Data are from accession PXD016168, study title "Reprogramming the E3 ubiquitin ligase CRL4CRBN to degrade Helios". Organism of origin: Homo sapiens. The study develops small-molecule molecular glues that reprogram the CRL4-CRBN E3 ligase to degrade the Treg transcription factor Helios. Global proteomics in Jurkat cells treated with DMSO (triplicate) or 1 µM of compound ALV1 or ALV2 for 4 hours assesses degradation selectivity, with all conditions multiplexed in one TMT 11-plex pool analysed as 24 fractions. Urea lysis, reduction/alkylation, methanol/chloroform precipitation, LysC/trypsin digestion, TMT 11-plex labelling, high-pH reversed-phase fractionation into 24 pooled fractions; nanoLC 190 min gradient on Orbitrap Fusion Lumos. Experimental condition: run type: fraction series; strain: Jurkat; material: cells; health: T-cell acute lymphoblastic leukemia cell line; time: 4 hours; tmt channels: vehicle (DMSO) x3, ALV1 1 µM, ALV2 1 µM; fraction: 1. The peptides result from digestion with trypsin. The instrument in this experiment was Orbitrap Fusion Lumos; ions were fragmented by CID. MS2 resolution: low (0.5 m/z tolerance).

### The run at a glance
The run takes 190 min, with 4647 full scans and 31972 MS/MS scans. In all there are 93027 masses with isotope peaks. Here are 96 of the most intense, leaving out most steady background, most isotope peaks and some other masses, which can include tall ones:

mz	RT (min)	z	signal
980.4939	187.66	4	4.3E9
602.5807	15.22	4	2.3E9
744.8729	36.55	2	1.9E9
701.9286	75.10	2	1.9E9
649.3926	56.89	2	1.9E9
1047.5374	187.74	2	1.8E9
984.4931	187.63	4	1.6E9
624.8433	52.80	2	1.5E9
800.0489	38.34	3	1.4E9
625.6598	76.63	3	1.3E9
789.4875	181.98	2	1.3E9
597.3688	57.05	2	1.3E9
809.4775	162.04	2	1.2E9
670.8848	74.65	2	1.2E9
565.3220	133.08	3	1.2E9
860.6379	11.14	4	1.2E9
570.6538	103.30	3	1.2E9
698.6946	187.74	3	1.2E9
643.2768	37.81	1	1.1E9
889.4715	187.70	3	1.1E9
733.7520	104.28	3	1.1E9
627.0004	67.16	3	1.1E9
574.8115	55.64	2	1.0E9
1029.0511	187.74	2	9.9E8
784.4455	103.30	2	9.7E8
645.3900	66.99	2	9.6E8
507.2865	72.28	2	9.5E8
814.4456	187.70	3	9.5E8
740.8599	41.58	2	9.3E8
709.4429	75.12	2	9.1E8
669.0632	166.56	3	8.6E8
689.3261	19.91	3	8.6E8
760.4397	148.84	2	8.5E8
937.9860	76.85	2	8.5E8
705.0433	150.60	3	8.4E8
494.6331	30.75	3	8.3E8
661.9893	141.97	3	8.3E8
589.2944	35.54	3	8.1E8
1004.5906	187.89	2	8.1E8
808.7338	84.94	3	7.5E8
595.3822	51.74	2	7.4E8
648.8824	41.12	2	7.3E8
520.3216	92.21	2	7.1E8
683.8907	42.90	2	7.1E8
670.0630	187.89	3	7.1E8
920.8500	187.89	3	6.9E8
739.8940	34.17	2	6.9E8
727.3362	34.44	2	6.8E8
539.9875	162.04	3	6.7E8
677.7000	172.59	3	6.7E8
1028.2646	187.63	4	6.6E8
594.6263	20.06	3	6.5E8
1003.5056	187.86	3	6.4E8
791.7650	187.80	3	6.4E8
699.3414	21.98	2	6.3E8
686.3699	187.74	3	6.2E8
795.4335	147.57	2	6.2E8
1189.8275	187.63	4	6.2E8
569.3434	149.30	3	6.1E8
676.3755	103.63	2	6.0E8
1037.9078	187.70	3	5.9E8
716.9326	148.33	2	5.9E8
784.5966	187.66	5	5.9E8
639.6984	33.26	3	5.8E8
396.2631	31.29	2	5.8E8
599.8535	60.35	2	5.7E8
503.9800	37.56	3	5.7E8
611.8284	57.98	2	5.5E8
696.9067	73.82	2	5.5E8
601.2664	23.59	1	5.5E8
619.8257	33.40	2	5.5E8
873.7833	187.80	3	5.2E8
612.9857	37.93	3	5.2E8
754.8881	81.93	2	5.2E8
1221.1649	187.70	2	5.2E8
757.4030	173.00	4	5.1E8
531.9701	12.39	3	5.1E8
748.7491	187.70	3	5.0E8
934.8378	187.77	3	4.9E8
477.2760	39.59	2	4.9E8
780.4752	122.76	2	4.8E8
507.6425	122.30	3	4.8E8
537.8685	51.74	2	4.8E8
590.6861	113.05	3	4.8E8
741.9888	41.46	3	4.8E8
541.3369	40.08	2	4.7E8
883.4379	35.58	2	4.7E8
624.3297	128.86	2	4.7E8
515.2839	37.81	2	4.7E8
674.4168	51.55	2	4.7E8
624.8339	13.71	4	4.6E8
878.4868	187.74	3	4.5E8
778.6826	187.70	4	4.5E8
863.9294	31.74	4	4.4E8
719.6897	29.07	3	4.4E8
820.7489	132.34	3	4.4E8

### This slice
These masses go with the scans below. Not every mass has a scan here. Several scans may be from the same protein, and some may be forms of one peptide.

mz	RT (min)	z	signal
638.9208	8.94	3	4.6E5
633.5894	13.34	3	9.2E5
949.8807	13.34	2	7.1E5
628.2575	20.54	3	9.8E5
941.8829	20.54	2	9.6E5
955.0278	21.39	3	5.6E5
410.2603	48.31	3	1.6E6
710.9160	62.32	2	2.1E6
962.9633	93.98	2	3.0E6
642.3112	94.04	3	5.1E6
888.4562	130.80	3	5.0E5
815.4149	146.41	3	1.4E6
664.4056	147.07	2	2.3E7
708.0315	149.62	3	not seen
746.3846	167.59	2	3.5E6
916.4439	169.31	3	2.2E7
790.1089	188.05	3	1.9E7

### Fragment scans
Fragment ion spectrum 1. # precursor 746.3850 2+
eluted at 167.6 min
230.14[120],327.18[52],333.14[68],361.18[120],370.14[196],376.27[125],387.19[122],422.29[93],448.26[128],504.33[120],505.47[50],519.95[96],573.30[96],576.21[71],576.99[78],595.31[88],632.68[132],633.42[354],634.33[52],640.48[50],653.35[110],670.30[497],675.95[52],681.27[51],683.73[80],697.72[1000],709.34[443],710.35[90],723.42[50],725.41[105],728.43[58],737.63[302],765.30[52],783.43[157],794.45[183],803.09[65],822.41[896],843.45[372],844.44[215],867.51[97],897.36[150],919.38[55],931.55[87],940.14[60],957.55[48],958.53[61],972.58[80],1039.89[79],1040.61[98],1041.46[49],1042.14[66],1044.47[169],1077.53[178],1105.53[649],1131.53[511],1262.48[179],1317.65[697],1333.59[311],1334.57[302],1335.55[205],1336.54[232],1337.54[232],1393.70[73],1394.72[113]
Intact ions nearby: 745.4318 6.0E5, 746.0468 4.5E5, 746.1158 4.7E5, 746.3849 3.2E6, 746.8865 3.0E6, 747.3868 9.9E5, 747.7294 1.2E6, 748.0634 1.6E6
Fragment assignments: [(333.14, "a1"), (361.18, "b1"), (370.14, "y3-NH3"), (387.19, "y3"), (448.26, "b2"), (573.30, "y4"), (595.31, "b3"), (653.35, "y5-NH3"), (670.30, "y5"), (681.27, "a4"), (709.34, "b4"), (710.35, "b4 iso1"), (737.63, "parent-H2O 2+"), (765.30, "y6-H2O"), (783.43, "y6"), (794.45, "a5"), (822.41, "b5"), (897.36, "y7"), (919.38, "b6"), (1044.47, "y8"), (1077.53, "a7"), (1105.53, "b7"), (1131.53, "y9"), (1317.65, "b9")]
Putative peptide: (tmt)-MSFNLPWPDR (prob. 99%)

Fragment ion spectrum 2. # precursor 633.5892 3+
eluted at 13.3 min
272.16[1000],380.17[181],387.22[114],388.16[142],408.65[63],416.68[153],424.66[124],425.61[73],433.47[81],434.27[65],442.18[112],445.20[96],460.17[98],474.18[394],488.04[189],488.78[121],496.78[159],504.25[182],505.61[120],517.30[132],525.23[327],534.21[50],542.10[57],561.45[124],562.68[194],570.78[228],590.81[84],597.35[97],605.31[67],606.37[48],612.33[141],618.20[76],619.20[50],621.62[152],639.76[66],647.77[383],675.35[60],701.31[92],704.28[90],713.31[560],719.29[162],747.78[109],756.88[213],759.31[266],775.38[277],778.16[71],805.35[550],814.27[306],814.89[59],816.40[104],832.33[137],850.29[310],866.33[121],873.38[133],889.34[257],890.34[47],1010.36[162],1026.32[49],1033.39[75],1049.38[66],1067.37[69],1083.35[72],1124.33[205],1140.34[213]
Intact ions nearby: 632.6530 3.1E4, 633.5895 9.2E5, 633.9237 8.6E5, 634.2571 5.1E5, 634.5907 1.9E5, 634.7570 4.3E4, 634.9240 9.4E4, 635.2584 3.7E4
Fragment assignments: [(272.16, "y2"), (387.22, "y3"), (388.16, "y7 2+"), (416.68, "y8 2+"), (442.18, "b2-H2O"), (445.20, "y9 2+"), (460.17, "b2"), (474.18, "y4"), (517.30, "b3"), (525.23, "y10 2+"), (534.21, "b8 2+"), (562.68, "b9 2+"), (590.81, "y11 2+"), (639.76, "b11 2+"), (701.31, "b5-H2O"), (704.28, "b12-H2O 2+"), (713.31, "b12 2+"), (719.29, "b5"), (747.78, "b13-H2O 2+"), (756.88, "b13 2+"), (775.38, "y7"), (805.35, "b14-H2O 2+"), (814.27, "b14 2+"), (832.33, "y8 or b6-H2O"), (850.29, "b6"), (889.34, "y9"), (890.34, "y9 iso1"), (1010.36, "b7"), (1067.37, "b8"), (1124.33, "b9")]
Putative peptide: (tmt)-DDGDSMC(cam)GGPGM(ox)SDPR (prob. 85%) / (tmt)-DDGDSM(ox)C(cam)GGPGMSDPR (prob. 5%)
The site of the modification is ambiguous.

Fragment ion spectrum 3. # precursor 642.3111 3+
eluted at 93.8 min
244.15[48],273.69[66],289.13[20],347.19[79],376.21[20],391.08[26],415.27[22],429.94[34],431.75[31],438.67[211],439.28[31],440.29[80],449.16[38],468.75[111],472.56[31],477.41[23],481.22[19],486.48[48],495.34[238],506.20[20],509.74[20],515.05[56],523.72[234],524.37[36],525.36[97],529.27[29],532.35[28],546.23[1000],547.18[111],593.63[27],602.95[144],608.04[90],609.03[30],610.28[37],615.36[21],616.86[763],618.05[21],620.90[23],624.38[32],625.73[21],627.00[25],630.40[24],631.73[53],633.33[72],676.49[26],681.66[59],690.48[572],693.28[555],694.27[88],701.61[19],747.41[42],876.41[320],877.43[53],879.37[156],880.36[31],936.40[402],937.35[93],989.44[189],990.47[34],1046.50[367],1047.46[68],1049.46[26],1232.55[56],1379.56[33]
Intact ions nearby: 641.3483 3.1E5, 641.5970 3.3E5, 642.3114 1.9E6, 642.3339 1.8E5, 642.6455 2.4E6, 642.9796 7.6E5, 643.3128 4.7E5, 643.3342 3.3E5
Fragment assignments: [(273.69, "y4 2+"), (289.13, "y2"), (347.19, "y5 2+"), (438.67, "b6 2+"), (440.29, "y6 2+"), (449.16, "y3"), (468.75, "y7 2+"), (495.34, "b7 2+"), (523.72, "b8 2+"), (525.36, "y8 2+"), (529.27, "y4-NH3"), (532.35, "b3"), (546.23, "y4"), (547.18, "y4 iso1"), (608.04, "b9-H2O 2+"), (615.36, "b4-H2O"), (616.86, "b9 2+"), (633.33, "b4"), (690.48, "b10 2+"), (693.28, "y5"), (694.27, "y5 iso1"), (747.41, "b5"), (876.41, "b6"), (877.43, "b6 iso1"), (879.37, "y6"), (880.36, "y6 iso1"), (936.40, "y7"), (937.35, "y7 iso1"), (989.44, "b7"), (990.47, "b7 iso1"), (1046.50, "b8"), (1047.46, "b8 iso1"), (1049.46, "y8"), (1232.55, "b9"), (1379.56, "b10")]
Putative peptide: (tmt)-NTSTNEIGWFPC(cam)NR (prob. 99%)

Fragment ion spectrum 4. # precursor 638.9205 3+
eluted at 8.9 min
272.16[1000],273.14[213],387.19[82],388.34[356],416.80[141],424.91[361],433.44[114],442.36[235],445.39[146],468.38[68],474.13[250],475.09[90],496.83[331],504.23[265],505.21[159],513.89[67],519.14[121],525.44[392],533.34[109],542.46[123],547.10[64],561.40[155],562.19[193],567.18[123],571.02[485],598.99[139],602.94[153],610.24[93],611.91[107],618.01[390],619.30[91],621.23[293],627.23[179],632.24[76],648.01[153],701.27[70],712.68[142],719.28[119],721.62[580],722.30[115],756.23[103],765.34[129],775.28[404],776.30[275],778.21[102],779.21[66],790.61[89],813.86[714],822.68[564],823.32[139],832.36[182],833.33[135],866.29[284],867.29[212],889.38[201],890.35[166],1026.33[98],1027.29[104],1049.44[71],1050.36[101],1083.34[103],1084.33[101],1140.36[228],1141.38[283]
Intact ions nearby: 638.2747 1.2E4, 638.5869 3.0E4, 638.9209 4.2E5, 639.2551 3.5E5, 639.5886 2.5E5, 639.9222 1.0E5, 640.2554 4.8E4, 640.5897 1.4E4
Compared with scan 2, this peptide measures about 15.99 Da heavier. The peaks in common include that scan's y3, y4, y7, y7 2+, y8 2+, y9, y9 2+ and y10 2+. Shifted by that mass, divided by the ion's charge: that scan's b6 to 866.29, b7 to 1026.33, b8 to 1083.34, b8 2+ to 542.46, b9 to 1140.36.
Fragment assignments: [(272.16, "y2"), (387.19, "y3"), (388.34, "y7 2+"), (416.80, "y8 2+"), (445.39, "y9 2+"), (474.13, "y4"), (475.09, "y4 iso1"), (513.89, "b7 2+"), (525.44, "y10 2+"), (533.34, "b8-H2O 2+"), (542.46, "b8 2+"), (571.02, "b9 2+"), (598.99, "y11 2+"), (610.24, "b10-H2O 2+"), (619.30, "b10 2+"), (621.23, "y5"), (632.24, "b4"), (648.01, "b11 2+"), (701.27, "b5-H2O"), (719.28, "b5"), (721.62, "b12 2+"), (775.28, "y7"), (822.68, "b14 2+"), (832.36, "y8"), (866.29, "b6"), (889.38, "y9"), (1026.33, "b7"), (1049.44, "y10"), (1083.34, "b8"), (1140.36, "b9")]
Putative peptide: (tmt)-DDGDSM(ox)C(cam)GGPGM(ox)SDPR (prob. 99%)

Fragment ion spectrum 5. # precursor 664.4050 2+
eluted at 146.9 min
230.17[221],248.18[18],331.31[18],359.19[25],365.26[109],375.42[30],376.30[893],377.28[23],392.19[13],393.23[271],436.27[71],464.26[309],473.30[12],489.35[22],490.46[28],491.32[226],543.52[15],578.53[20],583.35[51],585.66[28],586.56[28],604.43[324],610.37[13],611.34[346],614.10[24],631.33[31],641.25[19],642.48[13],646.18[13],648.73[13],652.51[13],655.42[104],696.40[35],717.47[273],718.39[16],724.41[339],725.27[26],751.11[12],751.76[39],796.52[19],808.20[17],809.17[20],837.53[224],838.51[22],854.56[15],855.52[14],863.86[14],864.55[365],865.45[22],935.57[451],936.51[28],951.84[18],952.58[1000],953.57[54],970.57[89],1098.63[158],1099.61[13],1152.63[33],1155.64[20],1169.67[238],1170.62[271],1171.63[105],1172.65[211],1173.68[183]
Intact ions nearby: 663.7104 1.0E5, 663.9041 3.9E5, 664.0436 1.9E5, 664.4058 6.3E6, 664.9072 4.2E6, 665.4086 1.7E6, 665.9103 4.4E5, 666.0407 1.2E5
Fragment assignments: [(365.26, "a1"), (376.30, "y1"), (377.28, "y1 iso1"), (393.23, "b1"), (436.27, "a2"), (464.26, "b2"), (491.32, "y2"), (583.35, "a3"), (604.43, "y3"), (611.34, "b3"), (655.42, "parent-H2O 2+"), (696.40, "a4"), (717.47, "y4"), (718.39, "y4 iso1"), (724.41, "b4"), (725.27, "b4 iso1"), (837.53, "b5"), (838.51, "b5 iso1"), (864.55, "y5"), (865.45, "y5 iso1"), (935.57, "y6"), (936.51, "y6 iso1"), (952.58, "b6"), (953.57, "b6 iso1")]
Putative peptide: (tmt)-YAFLLDK(tmt) (prob. 99%)

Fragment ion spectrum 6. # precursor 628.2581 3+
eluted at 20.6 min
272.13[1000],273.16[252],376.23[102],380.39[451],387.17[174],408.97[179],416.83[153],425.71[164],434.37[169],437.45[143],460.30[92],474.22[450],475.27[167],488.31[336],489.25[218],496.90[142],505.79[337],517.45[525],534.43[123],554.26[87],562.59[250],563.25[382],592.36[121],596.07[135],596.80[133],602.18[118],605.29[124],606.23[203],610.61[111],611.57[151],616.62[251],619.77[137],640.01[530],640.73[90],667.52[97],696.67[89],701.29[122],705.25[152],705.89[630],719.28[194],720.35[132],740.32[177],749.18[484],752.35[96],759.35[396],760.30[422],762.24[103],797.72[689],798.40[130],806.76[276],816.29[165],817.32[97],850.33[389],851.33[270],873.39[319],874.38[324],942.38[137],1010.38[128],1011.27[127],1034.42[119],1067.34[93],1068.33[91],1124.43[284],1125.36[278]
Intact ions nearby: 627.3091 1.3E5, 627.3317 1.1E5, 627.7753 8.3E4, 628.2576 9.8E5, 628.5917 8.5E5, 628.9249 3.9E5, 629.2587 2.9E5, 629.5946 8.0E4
Relative to scan 2, the neutral mass is about 15.99 Da lighter. Shared peaks include that scan's b7, b8, b8 2+, b9, b11 2+, y2, y3 and y4. Moved by the same mass, divided by the ion's charge: scan 2's b12 2+ to 705.25, b13 2+ to 749.18, b14 2+ to 806.76, y7 to 759.35, y7 2+ to 380.39.
Fragment assignments: [(272.13, "y2"), (380.39, "y7 2+"), (387.17, "y3"), (408.97, "y8 2+"), (437.45, "y9 2+"), (460.30, "b2"), (474.22, "y4"), (475.27, "y4 iso1"), (517.45, "y10 2+"), (534.43, "b8 2+"), (605.29, "y5"), (611.57, "b10 2+"), (640.01, "b11 2+"), (701.29, "b5-H2O"), (705.25, "b12 2+"), (719.28, "b5"), (749.18, "b13 2+"), (759.35, "y7"), (806.76, "b14 2+"), (816.29, "y8"), (817.32, "y8 iso1"), (850.33, "b6"), (851.33, "b6 iso1"), (873.39, "y9"), (1010.38, "b7"), (1067.34, "b8"), (1124.43, "b9")]
Putative peptide: (tmt)-DDGDSMC(cam)GGPGMSDPR (prob. 99%)

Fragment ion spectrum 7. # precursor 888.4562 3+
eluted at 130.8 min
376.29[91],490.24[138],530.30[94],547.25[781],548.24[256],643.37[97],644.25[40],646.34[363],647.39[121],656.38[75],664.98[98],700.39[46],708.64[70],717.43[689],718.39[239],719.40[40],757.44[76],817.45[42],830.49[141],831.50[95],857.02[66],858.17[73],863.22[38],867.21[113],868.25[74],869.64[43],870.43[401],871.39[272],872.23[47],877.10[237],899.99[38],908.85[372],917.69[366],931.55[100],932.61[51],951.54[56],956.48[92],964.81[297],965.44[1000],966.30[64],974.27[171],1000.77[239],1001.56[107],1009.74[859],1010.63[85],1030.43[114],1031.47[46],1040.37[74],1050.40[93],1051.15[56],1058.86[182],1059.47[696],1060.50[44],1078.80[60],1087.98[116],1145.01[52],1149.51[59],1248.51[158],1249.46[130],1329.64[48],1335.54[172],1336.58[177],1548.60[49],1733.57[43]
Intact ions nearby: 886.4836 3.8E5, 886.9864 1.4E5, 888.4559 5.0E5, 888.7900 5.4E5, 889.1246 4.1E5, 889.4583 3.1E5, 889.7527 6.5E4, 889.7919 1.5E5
Fragment assignments: [(376.29, "y1"), (490.24, "y2"), (530.30, "b3 or y8 2+"), (547.25, "y3"), (548.24, "y3 iso1"), (643.37, "b4"), (644.25, "b4 iso1"), (646.34, "y4"), (647.39, "y4 iso1"), (664.98, "y11 2+"), (700.39, "y5-NH3"), (717.43, "y5"), (718.39, "y5 iso1"), (757.44, "b5"), (817.45, "y13 2+"), (830.49, "y6"), (831.50, "y6 iso1"), (867.21, "b13 2+"), (870.43, "b6"), (871.39, "b6 iso1"), (908.85, "b14-H2O 2+"), (917.69, "b14 2+"), (931.55, "y7"), (932.61, "y7 iso1"), (964.81, "b15-H2O 2+"), (974.27, "b15 2+"), (1009.74, "b16 2+"), (1030.43, "b7"), (1031.47, "b7 iso1"), (1050.40, "b17-H2O 2+ or b17-NH3 2+"), (1059.47, "y8"), (1060.50, "y8 iso1"), (1087.98, "b18 2+"), (1145.01, "b19 2+"), (1248.51, "b8"), (1249.46, "b8 iso1"), (1335.54, "b9"), (1336.58, "b9 iso1")]
Putative peptide: (tmt)-GENINIC(cam)W(diox)SPDGQTIAVGNK(tmt) (prob. 90%)

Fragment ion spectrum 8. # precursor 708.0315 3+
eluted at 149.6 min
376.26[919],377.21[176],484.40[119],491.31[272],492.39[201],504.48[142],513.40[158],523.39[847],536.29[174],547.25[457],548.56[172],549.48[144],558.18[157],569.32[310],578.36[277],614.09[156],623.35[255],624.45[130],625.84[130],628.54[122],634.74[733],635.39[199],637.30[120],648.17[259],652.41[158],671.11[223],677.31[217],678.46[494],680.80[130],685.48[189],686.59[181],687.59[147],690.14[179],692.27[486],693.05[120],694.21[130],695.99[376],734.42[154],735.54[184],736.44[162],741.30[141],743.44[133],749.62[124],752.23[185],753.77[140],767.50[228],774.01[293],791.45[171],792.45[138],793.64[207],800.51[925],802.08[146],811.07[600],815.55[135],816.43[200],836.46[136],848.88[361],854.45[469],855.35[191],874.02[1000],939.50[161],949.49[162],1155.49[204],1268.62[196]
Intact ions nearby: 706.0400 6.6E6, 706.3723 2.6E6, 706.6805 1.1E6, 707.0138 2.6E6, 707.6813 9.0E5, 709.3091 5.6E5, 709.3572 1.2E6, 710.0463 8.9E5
Fragment assignments: [(376.26, "y1"), (377.21, "y1 iso1"), (484.40, "y6 2+"), (523.39, "y2"), (569.32, "b8-H2O 2+"), (578.36, "b8 2+"), (625.84, "b9-H2O 2+"), (634.74, "b9 2+"), (652.41, "y3"), (678.46, "b10 2+"), (767.50, "y4"), (791.45, "b12-H2O 2+"), (800.51, "b12 2+"), (836.46, "y5-H2O"), (854.45, "y5"), (855.35, "y5 iso1"), (874.02, "b13 2+"), (939.50, "b6"), (949.49, "y6-H2O"), (1155.49, "b8"), (1268.62, "b9")]
Putative peptide: (tmt)-QISSFM(ox)SEISDEFK(tmt) (prob. 99%)

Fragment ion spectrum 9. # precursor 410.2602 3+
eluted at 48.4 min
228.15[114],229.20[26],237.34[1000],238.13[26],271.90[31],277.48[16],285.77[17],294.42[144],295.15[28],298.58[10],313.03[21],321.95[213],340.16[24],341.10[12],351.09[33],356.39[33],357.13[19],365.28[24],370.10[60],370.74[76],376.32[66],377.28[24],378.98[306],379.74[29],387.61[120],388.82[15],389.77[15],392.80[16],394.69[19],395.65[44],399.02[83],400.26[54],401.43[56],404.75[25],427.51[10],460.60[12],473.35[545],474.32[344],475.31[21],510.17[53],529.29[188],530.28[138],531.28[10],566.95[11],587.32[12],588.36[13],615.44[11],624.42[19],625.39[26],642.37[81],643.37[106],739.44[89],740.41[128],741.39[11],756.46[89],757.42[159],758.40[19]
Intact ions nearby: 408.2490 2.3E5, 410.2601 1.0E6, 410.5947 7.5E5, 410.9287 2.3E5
Fragment assignments: [(237.34, "y2 2+ or b2 2+"), (376.32, "y1"), (377.28, "y1 iso1"), (378.98, "y5 2+ or b5 2+"), (473.35, "y2"), (643.37, "b4 or y4"), (739.44, "b5-NH3 or y5-NH3"), (756.46, "b5 or y5")]
Putative peptide: (tmt)-NELGLPK(tmt) (prob. 60%) / (tmt)-AVELNPK(tmt) (prob. 20%) / none of these (prob. 20%)
The evidence is split between these peptides.

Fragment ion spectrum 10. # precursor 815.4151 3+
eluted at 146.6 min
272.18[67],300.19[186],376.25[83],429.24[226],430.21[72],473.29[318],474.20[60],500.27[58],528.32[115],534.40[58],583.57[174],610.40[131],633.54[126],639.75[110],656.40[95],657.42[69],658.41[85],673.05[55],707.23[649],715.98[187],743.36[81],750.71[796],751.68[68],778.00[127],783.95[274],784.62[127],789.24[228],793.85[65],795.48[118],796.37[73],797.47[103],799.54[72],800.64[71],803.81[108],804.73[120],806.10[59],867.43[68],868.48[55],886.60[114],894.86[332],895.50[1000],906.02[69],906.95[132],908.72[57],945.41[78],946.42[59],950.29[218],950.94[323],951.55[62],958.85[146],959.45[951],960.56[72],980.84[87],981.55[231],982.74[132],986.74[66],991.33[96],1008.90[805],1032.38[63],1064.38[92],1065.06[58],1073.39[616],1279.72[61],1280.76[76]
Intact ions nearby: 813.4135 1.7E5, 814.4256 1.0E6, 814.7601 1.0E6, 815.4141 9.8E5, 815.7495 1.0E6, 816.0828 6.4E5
Fragment assignments: [(272.18, "a2"), (300.19, "b2"), (376.25, "y1"), (429.24, "b3"), (430.21, "b3 iso1"), (473.29, "y2"), (474.20, "y2 iso1"), (500.27, "a4"), (528.32, "b4"), (534.40, "y7 2+"), (610.40, "y3"), (639.75, "y14 3+"), (656.40, "b5"), (658.41, "y9 2+"), (707.23, "y10 2+"), (715.98, "y16 3+"), (750.71, "y11 2+"), (778.00, "y17 3+"), (789.24, "b13 2+"), (806.10, "y12-H2O 2+"), (867.43, "y5"), (894.86, "y13 2+"), (945.41, "b7"), (946.42, "b7 iso1"), (959.45, "y14 2+"), (986.74, "b16 2+"), (1008.90, "y15 2+"), (1032.38, "b8"), (1073.39, "y16 2+")]
Putative peptide: LWEVQC(cam)ESPTFTVAWHPK(tmt) (prob. 99%)

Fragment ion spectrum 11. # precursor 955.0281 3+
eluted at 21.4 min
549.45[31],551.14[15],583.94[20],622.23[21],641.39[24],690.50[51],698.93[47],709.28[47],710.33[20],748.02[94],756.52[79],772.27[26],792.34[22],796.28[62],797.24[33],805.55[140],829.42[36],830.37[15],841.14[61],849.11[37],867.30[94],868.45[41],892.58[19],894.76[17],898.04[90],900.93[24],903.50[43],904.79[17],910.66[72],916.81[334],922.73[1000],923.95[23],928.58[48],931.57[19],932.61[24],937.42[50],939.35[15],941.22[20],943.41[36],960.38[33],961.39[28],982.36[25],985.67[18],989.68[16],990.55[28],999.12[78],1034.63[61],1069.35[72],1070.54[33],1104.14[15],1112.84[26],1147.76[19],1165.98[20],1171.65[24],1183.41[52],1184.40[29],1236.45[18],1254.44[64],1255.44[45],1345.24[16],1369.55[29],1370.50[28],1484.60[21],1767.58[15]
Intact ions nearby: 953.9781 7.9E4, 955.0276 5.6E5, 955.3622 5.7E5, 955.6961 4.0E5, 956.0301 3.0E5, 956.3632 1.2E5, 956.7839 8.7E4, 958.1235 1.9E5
Fragment assignments: [(551.14, "y4"), (622.23, "y5"), (641.39, "b9-H3PO4 2+"), (698.93, "b10-H3PO4 2+"), (709.28, "y6"), (710.33, "y6 iso1"), (748.02, "b10 2+"), (756.52, "b11-H3PO4 2+"), (772.27, "b4"), (796.28, "y7"), (797.24, "y7 iso1"), (805.55, "b11 2+"), (829.42, "b5"), (830.37, "b5 iso1"), (867.30, "y8"), (868.45, "y8 iso1"), (898.04, "b13 2+"), (903.50, "y17-H3PO4 2+"), (922.73, "parent-H3PO4 3+"), (960.38, "b6"), (982.36, "y9"), (1069.35, "y10"), (1070.54, "y10 iso1"), (1183.41, "y11"), (1184.40, "y11 iso1"), (1254.44, "y12"), (1255.44, "y12 iso1"), (1369.55, "y13"), (1370.50, "y13 iso1"), (1484.60, "y14")]
Putative peptide: (tmt)-YESYGMHS(ph)DDDANSDASSAC(cam)SER (prob. 95%)

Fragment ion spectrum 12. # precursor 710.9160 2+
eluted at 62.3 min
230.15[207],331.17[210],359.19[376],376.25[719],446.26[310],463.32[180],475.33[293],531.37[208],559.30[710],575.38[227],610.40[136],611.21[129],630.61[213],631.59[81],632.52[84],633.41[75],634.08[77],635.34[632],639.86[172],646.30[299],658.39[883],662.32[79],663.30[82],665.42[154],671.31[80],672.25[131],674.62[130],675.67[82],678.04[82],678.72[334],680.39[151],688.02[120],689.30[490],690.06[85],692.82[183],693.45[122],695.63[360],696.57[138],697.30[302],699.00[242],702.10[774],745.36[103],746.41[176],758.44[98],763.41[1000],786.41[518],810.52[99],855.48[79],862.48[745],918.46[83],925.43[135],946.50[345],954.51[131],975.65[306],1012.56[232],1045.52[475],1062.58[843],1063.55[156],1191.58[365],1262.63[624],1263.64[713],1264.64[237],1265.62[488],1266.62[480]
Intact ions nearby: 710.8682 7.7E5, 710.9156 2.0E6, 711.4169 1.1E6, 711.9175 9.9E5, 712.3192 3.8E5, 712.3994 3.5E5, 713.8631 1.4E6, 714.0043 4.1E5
Fragment assignments: [(331.17, "a1"), (359.19, "b1"), (376.25, "y1"), (446.26, "b2"), (475.33, "y2"), (531.37, "a3"), (559.30, "b3"), (635.34, "y3"), (658.39, "b4"), (702.10, "parent-H2O 2+"), (745.36, "y4-H2O"), (746.41, "y4-NH3"), (758.44, "a5"), (763.41, "y4"), (786.41, "b5"), (862.48, "y5"), (918.46, "a6"), (946.50, "b6"), (975.65, "y6"), (1045.52, "b7"), (1062.58, "y7"), (1063.55, "y7 iso1")]
Putative peptide: (tmt)-ESLVQC(cam)VK(tmt) (prob. 99%)

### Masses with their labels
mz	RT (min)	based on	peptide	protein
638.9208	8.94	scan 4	(tmt)-DDGDSM(ox)C(cam)GGPGM(ox)SDPR	CLASP2
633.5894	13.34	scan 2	(tmt)-DDGDSMC(cam)GGPGM(ox)SDPR (site uncertain)	CLASP2
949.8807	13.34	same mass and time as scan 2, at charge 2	(tmt)-DDGDSMC(cam)GGPGM(ox)SDPR (site uncertain)	CLASP2
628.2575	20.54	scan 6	(tmt)-DDGDSMC(cam)GGPGMSDPR	CLASP2
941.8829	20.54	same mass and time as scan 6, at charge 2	(tmt)-DDGDSMC(cam)GGPGMSDPR	CLASP2
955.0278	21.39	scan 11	(tmt)-YESYGMHS(ph)DDDANSDASSAC(cam)SER	CLASP2
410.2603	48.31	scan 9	(tmt)-NELGLPK(tmt) (uncertain)	VAV1 (or a close relative), if the peptide is right
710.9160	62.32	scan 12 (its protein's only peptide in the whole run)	(tmt)-ESLVQC(cam)VK(tmt)	CEP68 (rests on one peptide)
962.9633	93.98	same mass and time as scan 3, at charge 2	(tmt)-NTSTNEIGWFPC(cam)NR	VAV1
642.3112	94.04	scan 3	(tmt)-NTSTNEIGWFPC(cam)NR	VAV1
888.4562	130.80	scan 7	(tmt)-GENINIC(cam)W(diox)SPDGQTIAVGNK(tmt)	THOC3
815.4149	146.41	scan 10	LWEVQC(cam)ESPTFTVAWHPK(tmt)	THOC3
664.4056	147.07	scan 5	(tmt)-YAFLLDK(tmt)	VAV1
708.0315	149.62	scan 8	(tmt)-QISSFM(ox)SEISDEFK(tmt)	COPG1
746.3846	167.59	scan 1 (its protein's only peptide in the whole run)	(tmt)-MSFNLPWPDR	TBC1D23 (rests on one peptide)
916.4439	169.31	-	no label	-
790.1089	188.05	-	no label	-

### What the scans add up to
- Scans 2, 4, 6 and 11: 2 peptides of CLIP-associating protein 2 (CLASP2, O75122). These scans cover residues 614-636 and 970-985 of its 1294 residues.
- Scans 3 and 5: 2 peptides of Proto-oncogene vav (VAV1, P15498). These scans cover residues 423-429 and 641-654 of its 845 residues. Scan 9 may belong here too.
- Scans 7 and 10: 2 peptides of THO complex subunit 3 (THOC3, Q96J01). These scans cover residues 142-161 and 301-318 of its 351 residues.